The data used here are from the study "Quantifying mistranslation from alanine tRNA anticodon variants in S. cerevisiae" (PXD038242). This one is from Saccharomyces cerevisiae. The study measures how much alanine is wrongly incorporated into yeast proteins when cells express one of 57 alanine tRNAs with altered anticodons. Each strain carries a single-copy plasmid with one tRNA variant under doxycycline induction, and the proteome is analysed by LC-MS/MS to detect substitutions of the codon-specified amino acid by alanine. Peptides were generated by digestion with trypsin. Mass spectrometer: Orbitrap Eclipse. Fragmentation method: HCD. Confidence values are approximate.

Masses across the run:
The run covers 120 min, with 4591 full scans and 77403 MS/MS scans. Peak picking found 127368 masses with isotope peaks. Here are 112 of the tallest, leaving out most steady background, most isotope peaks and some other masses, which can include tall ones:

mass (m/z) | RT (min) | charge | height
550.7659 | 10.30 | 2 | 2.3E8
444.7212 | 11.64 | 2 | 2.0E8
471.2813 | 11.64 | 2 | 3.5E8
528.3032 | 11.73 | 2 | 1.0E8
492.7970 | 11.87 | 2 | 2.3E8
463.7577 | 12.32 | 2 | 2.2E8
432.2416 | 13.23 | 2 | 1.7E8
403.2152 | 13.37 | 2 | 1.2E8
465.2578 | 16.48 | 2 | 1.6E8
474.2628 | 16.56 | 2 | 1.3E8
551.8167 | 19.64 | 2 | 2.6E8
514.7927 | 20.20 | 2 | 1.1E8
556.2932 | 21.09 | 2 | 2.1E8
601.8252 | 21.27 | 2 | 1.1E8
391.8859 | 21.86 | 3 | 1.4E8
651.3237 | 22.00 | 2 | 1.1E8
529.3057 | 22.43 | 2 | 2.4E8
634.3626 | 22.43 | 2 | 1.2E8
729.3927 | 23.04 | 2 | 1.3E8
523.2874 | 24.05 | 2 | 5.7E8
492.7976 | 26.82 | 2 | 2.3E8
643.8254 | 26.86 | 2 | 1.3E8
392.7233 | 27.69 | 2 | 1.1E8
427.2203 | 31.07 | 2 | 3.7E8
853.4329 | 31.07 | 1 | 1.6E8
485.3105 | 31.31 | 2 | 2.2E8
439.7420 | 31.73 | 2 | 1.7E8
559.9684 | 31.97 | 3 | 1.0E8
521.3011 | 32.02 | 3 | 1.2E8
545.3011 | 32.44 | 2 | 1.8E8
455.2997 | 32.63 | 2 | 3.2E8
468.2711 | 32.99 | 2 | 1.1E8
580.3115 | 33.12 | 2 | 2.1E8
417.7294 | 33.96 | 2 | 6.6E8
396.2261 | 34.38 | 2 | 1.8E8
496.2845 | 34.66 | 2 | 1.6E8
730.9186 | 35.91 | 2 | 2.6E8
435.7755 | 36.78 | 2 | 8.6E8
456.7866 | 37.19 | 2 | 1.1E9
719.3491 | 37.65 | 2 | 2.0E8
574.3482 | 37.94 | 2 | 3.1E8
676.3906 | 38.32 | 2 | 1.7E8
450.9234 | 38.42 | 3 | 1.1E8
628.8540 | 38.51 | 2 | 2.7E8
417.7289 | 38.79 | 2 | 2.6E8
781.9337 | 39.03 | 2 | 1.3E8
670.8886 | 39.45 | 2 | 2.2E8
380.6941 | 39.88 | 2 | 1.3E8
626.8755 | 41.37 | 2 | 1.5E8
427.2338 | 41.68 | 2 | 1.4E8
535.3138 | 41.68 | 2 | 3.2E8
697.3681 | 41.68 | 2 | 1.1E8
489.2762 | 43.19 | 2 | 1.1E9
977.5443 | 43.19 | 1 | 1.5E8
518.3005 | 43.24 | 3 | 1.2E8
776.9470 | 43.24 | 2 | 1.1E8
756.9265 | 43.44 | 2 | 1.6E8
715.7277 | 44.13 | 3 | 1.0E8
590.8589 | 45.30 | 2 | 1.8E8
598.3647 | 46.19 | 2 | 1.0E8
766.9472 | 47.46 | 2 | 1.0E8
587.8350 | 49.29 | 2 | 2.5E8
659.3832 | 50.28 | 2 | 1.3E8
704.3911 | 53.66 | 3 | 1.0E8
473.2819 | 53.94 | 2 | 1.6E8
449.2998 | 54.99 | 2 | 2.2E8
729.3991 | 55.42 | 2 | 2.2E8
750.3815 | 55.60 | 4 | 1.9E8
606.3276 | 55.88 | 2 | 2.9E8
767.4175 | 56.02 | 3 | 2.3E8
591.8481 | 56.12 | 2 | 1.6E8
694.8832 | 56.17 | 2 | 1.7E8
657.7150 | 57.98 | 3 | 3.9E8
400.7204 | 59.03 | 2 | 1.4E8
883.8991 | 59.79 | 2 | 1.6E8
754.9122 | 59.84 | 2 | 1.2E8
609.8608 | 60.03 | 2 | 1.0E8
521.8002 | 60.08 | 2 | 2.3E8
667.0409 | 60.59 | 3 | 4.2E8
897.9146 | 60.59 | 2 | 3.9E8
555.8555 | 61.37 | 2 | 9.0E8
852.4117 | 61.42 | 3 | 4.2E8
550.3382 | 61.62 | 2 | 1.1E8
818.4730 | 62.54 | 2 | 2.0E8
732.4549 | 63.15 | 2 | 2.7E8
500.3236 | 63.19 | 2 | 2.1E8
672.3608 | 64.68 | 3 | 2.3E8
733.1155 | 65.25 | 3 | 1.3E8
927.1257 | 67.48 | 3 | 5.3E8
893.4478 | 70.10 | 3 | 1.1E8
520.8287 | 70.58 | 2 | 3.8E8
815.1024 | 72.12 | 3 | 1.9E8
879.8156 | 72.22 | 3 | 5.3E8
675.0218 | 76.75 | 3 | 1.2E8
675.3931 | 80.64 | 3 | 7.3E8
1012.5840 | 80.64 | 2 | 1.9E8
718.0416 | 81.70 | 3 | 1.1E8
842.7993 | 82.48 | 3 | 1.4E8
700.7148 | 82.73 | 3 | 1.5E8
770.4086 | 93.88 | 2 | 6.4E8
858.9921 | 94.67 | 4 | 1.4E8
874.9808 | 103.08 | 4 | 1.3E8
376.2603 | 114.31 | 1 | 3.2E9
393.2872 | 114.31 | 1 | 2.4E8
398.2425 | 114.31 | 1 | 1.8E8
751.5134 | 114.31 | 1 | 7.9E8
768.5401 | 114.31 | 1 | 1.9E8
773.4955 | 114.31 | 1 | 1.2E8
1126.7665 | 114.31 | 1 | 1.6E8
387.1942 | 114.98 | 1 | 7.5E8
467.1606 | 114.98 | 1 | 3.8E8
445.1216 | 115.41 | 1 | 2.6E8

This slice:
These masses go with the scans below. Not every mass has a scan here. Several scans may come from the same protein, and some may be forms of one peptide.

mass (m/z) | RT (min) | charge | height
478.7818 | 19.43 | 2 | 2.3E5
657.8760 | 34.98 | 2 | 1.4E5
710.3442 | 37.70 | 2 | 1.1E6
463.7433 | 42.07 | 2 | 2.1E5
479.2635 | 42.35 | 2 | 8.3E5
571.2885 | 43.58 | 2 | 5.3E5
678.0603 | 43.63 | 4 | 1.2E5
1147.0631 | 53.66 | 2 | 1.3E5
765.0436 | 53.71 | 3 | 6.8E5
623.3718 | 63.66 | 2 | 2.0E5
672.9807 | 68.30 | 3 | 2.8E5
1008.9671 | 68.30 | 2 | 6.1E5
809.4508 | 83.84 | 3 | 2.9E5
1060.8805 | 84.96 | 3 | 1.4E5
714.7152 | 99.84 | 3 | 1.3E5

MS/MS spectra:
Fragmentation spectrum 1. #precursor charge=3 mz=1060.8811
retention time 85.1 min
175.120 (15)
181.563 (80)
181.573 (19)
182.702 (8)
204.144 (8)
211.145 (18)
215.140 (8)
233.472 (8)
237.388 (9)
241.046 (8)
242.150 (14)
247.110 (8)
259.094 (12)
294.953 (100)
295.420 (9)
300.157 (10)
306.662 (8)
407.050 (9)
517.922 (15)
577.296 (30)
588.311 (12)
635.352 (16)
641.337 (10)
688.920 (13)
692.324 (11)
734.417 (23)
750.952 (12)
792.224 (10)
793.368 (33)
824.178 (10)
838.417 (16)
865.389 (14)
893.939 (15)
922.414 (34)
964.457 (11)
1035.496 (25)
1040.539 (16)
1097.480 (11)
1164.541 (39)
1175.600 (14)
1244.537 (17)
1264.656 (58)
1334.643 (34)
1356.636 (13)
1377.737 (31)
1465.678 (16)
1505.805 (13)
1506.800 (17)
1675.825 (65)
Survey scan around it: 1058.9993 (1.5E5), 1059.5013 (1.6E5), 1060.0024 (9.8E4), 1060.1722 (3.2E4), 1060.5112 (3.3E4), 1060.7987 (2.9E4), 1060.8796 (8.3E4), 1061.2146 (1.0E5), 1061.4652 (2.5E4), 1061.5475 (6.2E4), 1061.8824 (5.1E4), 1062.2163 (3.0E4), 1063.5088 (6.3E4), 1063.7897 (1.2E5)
Possible peptides:
1. VVDIAHVDSSK(+42.01)AIQPLMK(+42.01)ELETDTTEAR 90%
From: Protein farnesyltransferase subunit beta (RAM1, P22007)
Labelled peaks:
ion	m/z
y1	175.120
int PL	211.145
int K(+42.01)A	242.150
int K(+42.01)E	300.157
y5	577.296
b11-H2O^2+	588.311
b6	635.352
int PLMK(+42.01)E	641.337
y6	692.324
b7	734.417
y7	793.368
y14^2+	838.417
y15-NH3^2+	893.939
y8	922.414
y9	1035.496
y10	1164.541
b11-H2O	1175.600
b12	1264.656
y11	1334.643
b13	1377.737
y12	1465.678
b14	1505.805
b14 iso1	1506.800
y14	1675.825

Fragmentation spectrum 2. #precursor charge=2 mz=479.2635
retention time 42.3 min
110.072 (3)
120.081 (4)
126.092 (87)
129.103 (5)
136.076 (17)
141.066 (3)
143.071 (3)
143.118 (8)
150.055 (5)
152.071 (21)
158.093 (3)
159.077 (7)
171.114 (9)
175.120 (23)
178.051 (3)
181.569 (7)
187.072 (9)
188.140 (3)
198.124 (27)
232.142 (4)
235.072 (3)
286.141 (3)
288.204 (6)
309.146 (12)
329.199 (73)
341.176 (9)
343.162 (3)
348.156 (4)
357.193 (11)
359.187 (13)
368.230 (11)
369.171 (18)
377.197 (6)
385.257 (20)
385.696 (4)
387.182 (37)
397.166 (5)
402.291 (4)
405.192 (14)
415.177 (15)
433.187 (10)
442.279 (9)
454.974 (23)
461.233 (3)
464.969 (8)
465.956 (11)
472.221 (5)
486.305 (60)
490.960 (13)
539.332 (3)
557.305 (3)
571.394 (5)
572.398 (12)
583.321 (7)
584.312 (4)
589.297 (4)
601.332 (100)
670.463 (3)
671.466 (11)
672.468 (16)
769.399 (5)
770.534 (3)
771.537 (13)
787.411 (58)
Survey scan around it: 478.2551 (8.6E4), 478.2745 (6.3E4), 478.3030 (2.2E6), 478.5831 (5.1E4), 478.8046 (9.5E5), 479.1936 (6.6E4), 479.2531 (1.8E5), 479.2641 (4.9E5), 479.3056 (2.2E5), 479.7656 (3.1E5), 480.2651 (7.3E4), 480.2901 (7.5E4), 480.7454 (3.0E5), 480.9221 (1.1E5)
Possible peptides:
1. K(+42.01)WDTPLR 98%
From: Uncharacterized WD repeat-containing protein YNL035C (YNL035C, P53962)
Labelled peaks:
ion	m/z
imm(K(ac)-NH3)	126.092
a1	143.118
y1-NH3	158.093
y1	175.120
y2	288.204
a2	329.199
b2	357.193
y3-NH3	368.230
y3	385.257
y6-NH3^2+	385.696
b3	472.221
y4	486.305
y5-H2O	583.321
y5	601.332
y6-H2O	769.399
y6	787.411

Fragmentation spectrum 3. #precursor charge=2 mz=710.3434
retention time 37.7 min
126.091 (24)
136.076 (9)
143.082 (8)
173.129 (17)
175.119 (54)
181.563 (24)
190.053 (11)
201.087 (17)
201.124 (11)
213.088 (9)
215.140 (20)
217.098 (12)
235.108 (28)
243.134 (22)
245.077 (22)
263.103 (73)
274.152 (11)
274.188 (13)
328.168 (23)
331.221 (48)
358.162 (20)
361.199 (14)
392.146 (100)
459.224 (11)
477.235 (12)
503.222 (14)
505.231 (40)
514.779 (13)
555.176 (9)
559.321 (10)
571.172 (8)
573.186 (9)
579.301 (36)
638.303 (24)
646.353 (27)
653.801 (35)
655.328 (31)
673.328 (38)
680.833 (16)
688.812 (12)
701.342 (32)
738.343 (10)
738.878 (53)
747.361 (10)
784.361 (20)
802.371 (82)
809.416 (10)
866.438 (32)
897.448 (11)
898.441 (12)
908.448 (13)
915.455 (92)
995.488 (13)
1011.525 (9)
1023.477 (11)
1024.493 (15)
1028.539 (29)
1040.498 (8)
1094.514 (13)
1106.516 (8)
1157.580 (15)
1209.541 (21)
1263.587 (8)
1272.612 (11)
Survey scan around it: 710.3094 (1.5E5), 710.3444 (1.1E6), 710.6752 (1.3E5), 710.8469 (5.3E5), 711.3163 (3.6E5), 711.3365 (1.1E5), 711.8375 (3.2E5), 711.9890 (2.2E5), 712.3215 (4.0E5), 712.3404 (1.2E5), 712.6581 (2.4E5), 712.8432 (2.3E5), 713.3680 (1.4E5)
Possible peptides:
1. LPDADK(+42.01)DADYVR 90%
From: Cytochrome c peroxidase, mitochondrial (CCP1, P00431)
Labelled peaks:
ion	m/z
imm(K(ac)-NH3)	126.091
imm(Y)	136.076
y1	175.119
y2	274.188
y11^2+	653.801
parent-H2O^2+	701.342
y6	738.343
y7	908.448
y8	1023.477
y9	1094.514
y10	1209.541

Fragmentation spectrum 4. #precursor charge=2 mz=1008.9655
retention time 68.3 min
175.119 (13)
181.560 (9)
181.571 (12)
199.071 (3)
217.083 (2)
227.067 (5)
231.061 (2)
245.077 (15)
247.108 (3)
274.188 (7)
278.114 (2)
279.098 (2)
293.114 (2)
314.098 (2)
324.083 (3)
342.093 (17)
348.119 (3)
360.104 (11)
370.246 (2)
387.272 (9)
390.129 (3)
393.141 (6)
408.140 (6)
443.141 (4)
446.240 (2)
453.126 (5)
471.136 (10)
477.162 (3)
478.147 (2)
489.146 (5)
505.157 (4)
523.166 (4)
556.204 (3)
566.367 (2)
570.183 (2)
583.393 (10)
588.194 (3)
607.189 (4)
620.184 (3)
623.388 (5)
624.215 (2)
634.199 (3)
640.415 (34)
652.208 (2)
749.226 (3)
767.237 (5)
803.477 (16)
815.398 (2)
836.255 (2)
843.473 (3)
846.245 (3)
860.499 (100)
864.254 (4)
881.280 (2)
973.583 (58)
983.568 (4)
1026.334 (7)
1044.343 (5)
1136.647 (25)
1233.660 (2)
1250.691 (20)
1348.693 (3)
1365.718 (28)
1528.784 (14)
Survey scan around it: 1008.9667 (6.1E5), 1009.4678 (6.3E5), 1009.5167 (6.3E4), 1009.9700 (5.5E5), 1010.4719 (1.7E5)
Possible peptides:
1. EDDEYDNYIGYGPVLVR 99%
From: Cytochrome c peroxidase, mitochondrial (CCP1, P00431)
Labelled peaks:
ion	m/z
y1	175.119
a2	217.083
b2-H2O	227.067
int DD	231.061
b2	245.077
y2	274.188
int NY	278.114
int YD	279.098
int EY	293.114
b3-H2O	342.093
b3	360.104
y3-NH3	370.246
y3	387.272
int DEY-H2O	390.129
int YDN	393.141
int DEY	408.140
b4-H2O	471.136
b4	489.146
int DDEY	523.166
int YDNY	556.204
y5-NH3	566.367
y5	583.393
y6-NH3	623.388
a5	624.215
b5-H2O	634.199
y6	640.415
b5	652.208
b6-H2O	749.226
b6	767.237
y7	803.477
y8-NH3	843.473
y8	860.499
b7-NH3	864.254
b7	881.280
y9	973.583
b8-H2O	1026.334
b8	1044.343
y10	1136.647
y11-NH3	1233.660
y11	1250.691
y12-NH3	1348.693
y12	1365.718
y13	1528.784

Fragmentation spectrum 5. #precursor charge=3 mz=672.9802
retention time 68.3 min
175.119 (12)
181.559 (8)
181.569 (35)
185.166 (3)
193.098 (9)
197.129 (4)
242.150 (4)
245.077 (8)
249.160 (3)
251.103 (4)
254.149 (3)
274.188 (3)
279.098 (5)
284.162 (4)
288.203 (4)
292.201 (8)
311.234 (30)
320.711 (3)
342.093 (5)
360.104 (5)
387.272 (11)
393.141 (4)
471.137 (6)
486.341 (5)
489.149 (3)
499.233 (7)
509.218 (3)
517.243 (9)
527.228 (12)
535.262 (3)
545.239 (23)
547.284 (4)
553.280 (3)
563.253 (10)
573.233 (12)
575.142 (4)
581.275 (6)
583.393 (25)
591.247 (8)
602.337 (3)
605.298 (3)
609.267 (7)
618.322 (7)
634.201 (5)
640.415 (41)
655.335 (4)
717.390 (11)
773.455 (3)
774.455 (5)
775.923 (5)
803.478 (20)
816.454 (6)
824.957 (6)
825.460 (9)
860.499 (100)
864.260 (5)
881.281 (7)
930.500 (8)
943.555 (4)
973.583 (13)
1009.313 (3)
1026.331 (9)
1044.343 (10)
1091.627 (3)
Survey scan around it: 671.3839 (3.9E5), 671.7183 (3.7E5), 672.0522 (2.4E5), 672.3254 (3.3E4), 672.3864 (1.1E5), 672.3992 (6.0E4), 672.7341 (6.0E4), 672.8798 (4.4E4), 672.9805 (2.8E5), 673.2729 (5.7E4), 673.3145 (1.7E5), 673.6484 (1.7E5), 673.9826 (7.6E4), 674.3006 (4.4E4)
Same neutral mass as scan 4, at another charge and at about the same time. The peaks in common include scan 4's y1, y2, y3, y5, y6, y7, y8 and y9.
Possible peptides:
1. EDDEYDNYIGYGPVLVR 99%
From: Cytochrome c peroxidase, mitochondrial (CCP1, P00431)
Labelled peaks:
ion	m/z
y1	175.119
int PV	197.129
b2	245.077
int YD-CO	251.103
int GPV	254.149
y2	274.188
int YD	279.098
y5^2+	292.201
y6^2+	320.711
b3-H2O	342.093
b3	360.104
y3	387.272
int YDN	393.141
b4-H2O	471.137
y4	486.341
b4	489.149
y14^3+	553.280
y5	583.393
b5-H2O	634.201
y6	640.415
y7	803.478
y8	860.499
b7-NH3	864.260
b7	881.281
y9	973.583
b8-H2O	1026.331
b8	1044.343

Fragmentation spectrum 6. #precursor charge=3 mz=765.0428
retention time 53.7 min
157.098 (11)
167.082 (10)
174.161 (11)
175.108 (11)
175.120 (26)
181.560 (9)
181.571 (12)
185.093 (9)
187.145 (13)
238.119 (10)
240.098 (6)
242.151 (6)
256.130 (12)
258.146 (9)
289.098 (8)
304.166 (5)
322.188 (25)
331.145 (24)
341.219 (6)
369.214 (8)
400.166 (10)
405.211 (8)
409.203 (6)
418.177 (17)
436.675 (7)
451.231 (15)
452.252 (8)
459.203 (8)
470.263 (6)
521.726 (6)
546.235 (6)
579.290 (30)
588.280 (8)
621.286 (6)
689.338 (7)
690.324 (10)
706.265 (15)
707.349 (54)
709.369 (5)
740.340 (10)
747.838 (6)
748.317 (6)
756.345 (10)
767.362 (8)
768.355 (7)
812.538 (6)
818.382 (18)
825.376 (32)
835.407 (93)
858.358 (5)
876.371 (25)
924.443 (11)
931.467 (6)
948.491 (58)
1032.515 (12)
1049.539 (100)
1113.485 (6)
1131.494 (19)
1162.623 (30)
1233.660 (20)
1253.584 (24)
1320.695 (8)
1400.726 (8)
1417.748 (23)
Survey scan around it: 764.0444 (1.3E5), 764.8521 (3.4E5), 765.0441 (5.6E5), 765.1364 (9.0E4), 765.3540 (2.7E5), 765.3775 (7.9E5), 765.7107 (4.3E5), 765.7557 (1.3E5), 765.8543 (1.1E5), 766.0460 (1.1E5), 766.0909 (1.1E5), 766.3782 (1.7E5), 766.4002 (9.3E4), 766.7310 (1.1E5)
Possible peptides:
1. GIC(+57.02)SK(+42.01)C(+57.02)QPSAITLQQQEFR 99%
From: Nuclear protein localization protein 4 (NPL4, P33755)
Labelled peaks:
ion	m/z
int PS-CO	157.098
int PS-H2O	167.082
y1	175.120
int PS	185.093
int PSA-H2O	238.119
int LQ	242.151
int PSA	256.130
int SK(+42.01)	258.146
int C(+57.02)Q	289.098
y2	322.188
b3	331.145
int PSAI	369.214
b4-H2O	400.166
y6-H2O^2+	409.203
b4	418.177
y3	451.231
int K(+42.01)C(+57.02)Q	459.203
int PSAIT	470.263
b9-H2O^2+	521.726
int SK(+42.01)C(+57.02)Q	546.235
y4	579.290
b5	588.280
y5-H2O	689.338
y5-NH3	690.324
y5	707.349
b6	748.317
y6-NH3	818.382
y6	835.407
b7-H2O	858.358
b7	876.371
y7-NH3	931.467
y7	948.491
y8-NH3	1032.515
y8	1049.539
b10-H2O	1113.485
b10	1131.494
y9	1162.623
y10	1233.660
y11	1320.695
y12-NH3	1400.726
y12	1417.748

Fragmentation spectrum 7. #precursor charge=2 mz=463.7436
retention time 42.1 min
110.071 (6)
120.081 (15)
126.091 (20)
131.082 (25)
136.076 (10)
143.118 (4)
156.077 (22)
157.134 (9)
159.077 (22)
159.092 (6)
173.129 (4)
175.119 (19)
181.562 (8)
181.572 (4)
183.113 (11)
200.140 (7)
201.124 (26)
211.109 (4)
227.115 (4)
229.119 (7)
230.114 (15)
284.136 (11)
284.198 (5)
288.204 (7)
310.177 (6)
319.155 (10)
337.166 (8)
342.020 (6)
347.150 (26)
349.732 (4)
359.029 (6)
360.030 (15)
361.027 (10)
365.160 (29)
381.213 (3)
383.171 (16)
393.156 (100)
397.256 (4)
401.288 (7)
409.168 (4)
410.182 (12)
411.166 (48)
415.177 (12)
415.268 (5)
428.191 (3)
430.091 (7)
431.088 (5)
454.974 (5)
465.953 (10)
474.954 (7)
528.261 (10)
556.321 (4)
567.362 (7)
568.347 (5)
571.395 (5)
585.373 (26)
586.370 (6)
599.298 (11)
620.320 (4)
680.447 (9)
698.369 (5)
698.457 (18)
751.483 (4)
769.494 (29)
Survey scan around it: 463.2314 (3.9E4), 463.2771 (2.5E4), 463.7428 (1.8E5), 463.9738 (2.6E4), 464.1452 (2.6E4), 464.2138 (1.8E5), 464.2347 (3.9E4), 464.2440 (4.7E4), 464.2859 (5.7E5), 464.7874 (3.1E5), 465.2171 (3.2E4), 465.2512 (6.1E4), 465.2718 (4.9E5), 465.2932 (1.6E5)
Possible peptides:
1. EVVALMGAH 99%
From: Cytochrome c peroxidase, mitochondrial (CCP1, P00431)
Labelled peaks:
ion	m/z
imm(H)	110.071
y1	156.077
a2	201.124
b2-H2O	211.109
y2	227.115
b2	229.119
y3	284.136
b3-H2O	310.177
b4-H2O	381.213
y4	415.177
y5	528.261
y6	599.298
y7	698.369

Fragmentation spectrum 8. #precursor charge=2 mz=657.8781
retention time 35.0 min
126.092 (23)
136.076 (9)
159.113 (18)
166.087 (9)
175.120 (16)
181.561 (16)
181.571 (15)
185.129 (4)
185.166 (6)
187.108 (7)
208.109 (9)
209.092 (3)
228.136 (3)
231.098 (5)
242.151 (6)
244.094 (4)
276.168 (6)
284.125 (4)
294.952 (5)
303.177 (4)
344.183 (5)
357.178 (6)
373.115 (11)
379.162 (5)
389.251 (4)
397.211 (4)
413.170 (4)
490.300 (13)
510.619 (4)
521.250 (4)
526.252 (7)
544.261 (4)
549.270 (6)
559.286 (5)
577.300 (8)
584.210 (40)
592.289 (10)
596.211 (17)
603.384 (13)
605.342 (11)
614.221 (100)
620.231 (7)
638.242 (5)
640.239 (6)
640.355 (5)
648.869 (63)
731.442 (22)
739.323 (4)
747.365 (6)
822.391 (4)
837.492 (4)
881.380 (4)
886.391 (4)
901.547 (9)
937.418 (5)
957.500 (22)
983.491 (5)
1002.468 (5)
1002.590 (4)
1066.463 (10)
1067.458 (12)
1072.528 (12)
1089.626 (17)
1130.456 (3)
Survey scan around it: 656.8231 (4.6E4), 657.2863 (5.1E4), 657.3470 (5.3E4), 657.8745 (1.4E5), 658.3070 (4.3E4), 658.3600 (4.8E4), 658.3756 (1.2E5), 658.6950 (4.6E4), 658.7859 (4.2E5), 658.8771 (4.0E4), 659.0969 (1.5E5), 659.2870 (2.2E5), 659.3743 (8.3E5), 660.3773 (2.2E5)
Possible peptides:
1. QPSTK(+42.01)QLTITR 99%
From: Ubiquitin carboxyl-terminal hydrolase 4 (DOA4, P32571)
Labelled peaks:
ion	m/z
imm(K(ac)-NH3)	126.092
y1	175.120
b2-H2O	208.109
b2-NH3	209.092
y2	276.168
y3	389.251
y4	490.300
y5	603.384
parent-H2O^2+	648.869
y6	731.442
y7	901.547
y8	1002.590
y9	1089.626

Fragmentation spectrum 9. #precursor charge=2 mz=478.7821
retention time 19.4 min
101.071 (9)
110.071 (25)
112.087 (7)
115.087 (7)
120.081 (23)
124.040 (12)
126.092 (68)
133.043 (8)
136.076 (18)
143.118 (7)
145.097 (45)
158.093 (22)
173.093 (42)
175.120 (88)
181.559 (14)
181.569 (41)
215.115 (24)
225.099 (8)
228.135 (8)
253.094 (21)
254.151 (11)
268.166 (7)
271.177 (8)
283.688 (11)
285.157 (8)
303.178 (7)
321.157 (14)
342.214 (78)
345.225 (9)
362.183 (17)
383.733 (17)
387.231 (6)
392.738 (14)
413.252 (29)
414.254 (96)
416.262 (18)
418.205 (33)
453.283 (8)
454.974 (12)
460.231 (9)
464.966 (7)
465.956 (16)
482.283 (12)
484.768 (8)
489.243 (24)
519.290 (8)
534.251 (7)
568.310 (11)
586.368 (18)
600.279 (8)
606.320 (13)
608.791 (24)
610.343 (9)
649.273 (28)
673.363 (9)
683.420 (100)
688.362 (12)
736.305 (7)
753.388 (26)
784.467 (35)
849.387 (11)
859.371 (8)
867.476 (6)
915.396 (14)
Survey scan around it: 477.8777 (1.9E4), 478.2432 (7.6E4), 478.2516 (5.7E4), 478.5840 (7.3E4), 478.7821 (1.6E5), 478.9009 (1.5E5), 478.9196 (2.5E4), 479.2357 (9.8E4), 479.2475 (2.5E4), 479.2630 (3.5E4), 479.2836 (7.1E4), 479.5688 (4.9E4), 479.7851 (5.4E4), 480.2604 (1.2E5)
Possible peptides:
1. TATPK(+42.01)LQR 99%
From: Ubiquitin carboxyl-terminal hydrolase 4 (DOA4, P32571)
Labelled peaks:
ion	m/z
imm(Q)	101.071
imm(R-NH3)	112.087
imm(K(ac)-NH3)	126.092
imm(K(ac))	143.118
a2	145.097
y1-NH3	158.093
b2	173.093
y1	175.120
y2	303.178
y5^2+	342.214
y6-H2O^2+	383.733
y6^2+	392.738
y3	416.262
y4	586.368
y5	683.420
y6	784.467

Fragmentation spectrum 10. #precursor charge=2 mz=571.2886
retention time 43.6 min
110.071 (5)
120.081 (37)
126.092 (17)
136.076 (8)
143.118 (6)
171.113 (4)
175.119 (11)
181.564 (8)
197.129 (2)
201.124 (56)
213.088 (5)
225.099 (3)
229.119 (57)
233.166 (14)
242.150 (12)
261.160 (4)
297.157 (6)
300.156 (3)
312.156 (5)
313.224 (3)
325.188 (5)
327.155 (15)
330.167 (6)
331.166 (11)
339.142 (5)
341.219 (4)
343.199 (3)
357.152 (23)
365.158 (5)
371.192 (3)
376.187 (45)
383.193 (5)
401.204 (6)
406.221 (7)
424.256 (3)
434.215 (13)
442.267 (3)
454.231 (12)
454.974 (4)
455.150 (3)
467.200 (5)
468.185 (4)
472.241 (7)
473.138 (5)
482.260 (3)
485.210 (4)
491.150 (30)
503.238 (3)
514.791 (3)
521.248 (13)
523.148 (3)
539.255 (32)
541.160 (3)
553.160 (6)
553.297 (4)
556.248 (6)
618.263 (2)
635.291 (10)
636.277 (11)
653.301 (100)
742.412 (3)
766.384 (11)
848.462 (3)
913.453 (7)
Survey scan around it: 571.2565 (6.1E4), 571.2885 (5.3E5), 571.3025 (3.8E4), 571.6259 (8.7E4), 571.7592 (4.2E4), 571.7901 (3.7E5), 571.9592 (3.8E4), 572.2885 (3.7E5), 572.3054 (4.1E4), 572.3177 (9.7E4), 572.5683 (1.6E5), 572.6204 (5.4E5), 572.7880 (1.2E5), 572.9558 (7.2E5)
Possible peptides:
1. DIFIPAQHSN 99%
From: Uncharacterized WD repeat-containing protein YNL035C (YNL035C, P53962)
Labelled peaks:
ion	m/z
imm(H)	110.071
imm(F)	120.081
a2	201.124
int HS	225.099
b2	229.119
int IF-CO	233.166
int IF	261.160
int PAQ	297.157
y6^2+	327.155
y3-H2O	339.142
y3	357.152
b3	376.187
int PAQH	434.215
y4-H2O	467.200
y4-NH3	468.185
y4	485.210
int PAQHS	521.248
y5	556.248
y6-H2O	635.291
y6-NH3	636.277
y6	653.301
y7	766.384
y8	913.453

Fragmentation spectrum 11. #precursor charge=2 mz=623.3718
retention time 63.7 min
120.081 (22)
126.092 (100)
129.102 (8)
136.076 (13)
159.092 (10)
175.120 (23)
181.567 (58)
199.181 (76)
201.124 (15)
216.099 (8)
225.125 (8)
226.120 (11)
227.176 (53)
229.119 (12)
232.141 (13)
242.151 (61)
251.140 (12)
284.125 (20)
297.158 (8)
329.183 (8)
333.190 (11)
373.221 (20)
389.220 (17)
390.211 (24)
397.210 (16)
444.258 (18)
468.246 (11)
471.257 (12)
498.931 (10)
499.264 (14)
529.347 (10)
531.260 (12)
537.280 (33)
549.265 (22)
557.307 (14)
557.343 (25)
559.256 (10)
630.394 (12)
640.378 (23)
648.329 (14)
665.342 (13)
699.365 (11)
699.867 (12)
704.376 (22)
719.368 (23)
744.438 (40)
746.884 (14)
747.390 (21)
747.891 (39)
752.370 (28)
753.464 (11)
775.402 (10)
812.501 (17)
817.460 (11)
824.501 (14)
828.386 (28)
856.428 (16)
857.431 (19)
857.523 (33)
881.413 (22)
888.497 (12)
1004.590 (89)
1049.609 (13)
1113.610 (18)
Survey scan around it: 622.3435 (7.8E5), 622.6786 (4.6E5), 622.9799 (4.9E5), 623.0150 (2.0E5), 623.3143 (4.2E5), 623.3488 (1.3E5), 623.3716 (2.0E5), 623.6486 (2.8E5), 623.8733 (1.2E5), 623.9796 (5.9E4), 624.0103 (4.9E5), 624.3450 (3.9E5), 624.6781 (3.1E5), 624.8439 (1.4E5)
Possible peptides:
1. AK(+42.01)FINTALLGR 95%
From: Protein farnesyltransferase subunit beta (RAM1, P22007)
Labelled peaks:
ion	m/z
imm(F)	120.081
imm(K(ac)-NH3)	126.092
y1	175.120
b2-NH3	225.125
y2	232.141
b2	242.151
int INT	329.183
b3	389.220
y5	529.347
y6	630.394
y7	744.438
y8	857.523
y9	1004.590

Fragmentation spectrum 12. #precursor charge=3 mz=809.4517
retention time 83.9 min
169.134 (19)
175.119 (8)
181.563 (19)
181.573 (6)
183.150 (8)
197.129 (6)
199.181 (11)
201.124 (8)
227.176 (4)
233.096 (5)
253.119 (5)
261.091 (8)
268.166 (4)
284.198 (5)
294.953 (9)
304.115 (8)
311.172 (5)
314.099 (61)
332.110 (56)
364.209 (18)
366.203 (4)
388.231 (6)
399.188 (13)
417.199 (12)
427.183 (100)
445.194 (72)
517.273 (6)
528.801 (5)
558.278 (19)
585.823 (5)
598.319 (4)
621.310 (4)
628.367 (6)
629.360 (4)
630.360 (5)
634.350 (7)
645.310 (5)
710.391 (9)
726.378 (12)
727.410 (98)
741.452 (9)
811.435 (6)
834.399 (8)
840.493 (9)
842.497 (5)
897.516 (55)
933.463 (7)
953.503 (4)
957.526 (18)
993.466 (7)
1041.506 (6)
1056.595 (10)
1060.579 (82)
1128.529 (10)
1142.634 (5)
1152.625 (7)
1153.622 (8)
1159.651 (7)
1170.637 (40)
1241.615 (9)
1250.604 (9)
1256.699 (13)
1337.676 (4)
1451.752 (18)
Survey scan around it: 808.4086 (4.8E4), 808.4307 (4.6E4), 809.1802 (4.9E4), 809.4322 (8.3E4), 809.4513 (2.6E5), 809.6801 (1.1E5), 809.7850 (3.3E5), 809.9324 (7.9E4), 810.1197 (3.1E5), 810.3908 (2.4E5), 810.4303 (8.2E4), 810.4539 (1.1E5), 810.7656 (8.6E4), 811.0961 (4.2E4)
Possible peptides:
1. LIGSSK(+42.01)LTDVNPVYGLPIENVR 98%
From: Protein farnesyltransferase subunit beta (RAM1, P22007)
Labelled peaks:
ion	m/z
int PV-CO	169.134
y1	175.119
int PV	197.129
a2	199.181
b2	227.176
int GLP	268.166
b3	284.198
int VNP	311.172
y6^2+	364.209
y3	388.231
y4	517.273
b10^2+	528.801
b11^2+	585.823
b6	628.367
y5	630.360
b12^2+	634.350
y6-NH3	710.391
y6	727.410
b7	741.452
y7	840.493
b8	842.497
y8	897.516
b9	957.526
b10	1056.595
y9	1060.579
b11-H2O	1152.625
b11-NH3	1153.622
y10	1159.651
b11	1170.637
y11	1256.699

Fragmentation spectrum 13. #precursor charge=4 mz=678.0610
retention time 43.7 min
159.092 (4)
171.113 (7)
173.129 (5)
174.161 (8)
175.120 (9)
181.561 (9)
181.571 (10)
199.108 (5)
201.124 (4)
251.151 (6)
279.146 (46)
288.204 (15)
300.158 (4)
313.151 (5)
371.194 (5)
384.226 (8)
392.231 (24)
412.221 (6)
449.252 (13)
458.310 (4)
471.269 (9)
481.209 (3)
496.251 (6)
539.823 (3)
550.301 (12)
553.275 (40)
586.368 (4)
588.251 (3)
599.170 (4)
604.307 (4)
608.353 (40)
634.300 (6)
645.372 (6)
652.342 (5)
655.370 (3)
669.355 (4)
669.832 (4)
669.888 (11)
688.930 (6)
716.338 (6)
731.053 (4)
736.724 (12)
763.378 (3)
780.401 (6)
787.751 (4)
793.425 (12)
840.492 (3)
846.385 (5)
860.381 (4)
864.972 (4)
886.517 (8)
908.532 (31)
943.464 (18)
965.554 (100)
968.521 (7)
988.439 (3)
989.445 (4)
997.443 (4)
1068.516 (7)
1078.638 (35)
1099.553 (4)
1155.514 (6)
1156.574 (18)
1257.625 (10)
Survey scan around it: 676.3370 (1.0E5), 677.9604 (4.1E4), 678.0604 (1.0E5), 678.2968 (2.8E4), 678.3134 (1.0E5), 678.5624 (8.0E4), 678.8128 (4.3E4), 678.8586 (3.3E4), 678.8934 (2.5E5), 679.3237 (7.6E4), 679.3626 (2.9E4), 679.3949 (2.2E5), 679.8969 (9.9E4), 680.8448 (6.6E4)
Possible peptides:
1. LAWHTSGTWDK(+42.01)HDNTGGSYGGTYR 85%
From: Cytochrome c peroxidase, mitochondrial (CCP1, P00431)
Labelled peaks:
ion	m/z
imm(W)	159.092
y1	175.120
y4	496.251
y5	553.275
y6	716.338
b14^2+	846.385
y8	860.381
b18-H2O^2+	988.439
b18^2+	997.443
b10	1155.514

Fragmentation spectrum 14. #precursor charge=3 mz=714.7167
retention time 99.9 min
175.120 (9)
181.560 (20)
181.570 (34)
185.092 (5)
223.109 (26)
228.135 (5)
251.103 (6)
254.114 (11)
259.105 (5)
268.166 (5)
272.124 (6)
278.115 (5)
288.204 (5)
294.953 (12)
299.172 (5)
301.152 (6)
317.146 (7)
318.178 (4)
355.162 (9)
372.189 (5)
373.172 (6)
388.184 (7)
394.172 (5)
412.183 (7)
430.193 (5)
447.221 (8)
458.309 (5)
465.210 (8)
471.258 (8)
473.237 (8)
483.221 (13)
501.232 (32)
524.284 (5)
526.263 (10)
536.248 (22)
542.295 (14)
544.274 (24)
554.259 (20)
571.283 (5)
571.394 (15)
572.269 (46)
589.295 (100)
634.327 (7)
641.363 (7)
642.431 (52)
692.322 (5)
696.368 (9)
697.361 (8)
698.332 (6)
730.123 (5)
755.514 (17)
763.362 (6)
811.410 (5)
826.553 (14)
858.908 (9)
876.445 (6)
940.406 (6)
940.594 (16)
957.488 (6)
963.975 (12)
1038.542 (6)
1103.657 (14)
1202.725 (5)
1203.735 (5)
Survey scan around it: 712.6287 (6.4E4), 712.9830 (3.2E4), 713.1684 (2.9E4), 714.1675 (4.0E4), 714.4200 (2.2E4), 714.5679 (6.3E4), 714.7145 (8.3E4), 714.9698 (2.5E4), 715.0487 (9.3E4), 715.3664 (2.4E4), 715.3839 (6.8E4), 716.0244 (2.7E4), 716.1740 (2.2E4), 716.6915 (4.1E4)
Possible peptides:
1. SYEDFQK(+42.01)VYNAIALK(+42.01)LR 90%
From: Cytochrome c peroxidase, mitochondrial (CCP1, P00431)
Labelled peaks:
ion	m/z
y1	175.120
a2	223.109
b2	251.103
y2	288.204
int NAI	299.172
y3	458.309
y4	571.394
y5	642.431
y6	755.514
y7	826.553
b7	940.406
y8	940.594
y9	1103.657
y10	1202.725
y10 iso1	1203.735

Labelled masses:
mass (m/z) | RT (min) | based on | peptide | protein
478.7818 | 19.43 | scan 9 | TATPK(+42.01)LQR | DOA4
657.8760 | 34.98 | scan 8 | QPSTK(+42.01)QLTITR | DOA4
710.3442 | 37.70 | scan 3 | LPDADK(+42.01)DADYVR | CCP1
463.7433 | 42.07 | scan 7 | EVVALMGAH | CCP1
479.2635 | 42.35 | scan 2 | K(+42.01)WDTPLR | YNL035C
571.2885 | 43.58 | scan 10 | DIFIPAQHSN | YNL035C
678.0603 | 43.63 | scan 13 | LAWHTSGTWDK(+42.01)HDNTGGSYGGTYR | CCP1
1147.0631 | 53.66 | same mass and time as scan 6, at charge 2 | GIC(+57.02)SK(+42.01)C(+57.02)QPSAITLQQQEFR | NPL4
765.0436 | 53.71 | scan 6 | GIC(+57.02)SK(+42.01)C(+57.02)QPSAITLQQQEFR | NPL4
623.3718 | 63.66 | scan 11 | AK(+42.01)FINTALLGR | RAM1
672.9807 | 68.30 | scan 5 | EDDEYDNYIGYGPVLVR | CCP1
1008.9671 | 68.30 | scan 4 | EDDEYDNYIGYGPVLVR | CCP1
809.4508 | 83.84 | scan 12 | LIGSSK(+42.01)LTDVNPVYGLPIENVR | RAM1
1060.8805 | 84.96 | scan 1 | VVDIAHVDSSK(+42.01)AIQPLMK(+42.01)ELETDTTEAR | RAM1
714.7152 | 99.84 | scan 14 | SYEDFQK(+42.01)VYNAIALK(+42.01)LR | CCP1

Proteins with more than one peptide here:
- Scans 1, 11 and 12: 3 peptides of Protein farnesyltransferase subunit beta (RAM1, P22007). These scans cover residues 12-22, 30-57 and 396-417 of its 431 residues.
- Scans 2 and 10: 2 peptides of Uncharacterized WD repeat-containing protein YNL035C (YNL035C, P53962). These scans cover residues 135-141 and 297-306 of its 389 residues.
- Scans 3, 4, 5, 7, 13 and 14: 5 peptides of Cytochrome c peroxidase, mitochondrial (CCP1, P00431). These scans cover residues 82-139, 211-222 and 234-242 of its 361 residues.
- Scans 8 and 9: 2 peptides of Ubiquitin carboxyl-terminal hydrolase 4 (DOA4, P32571). These scans cover residues 500-507 and 791-801 of its 926 residues.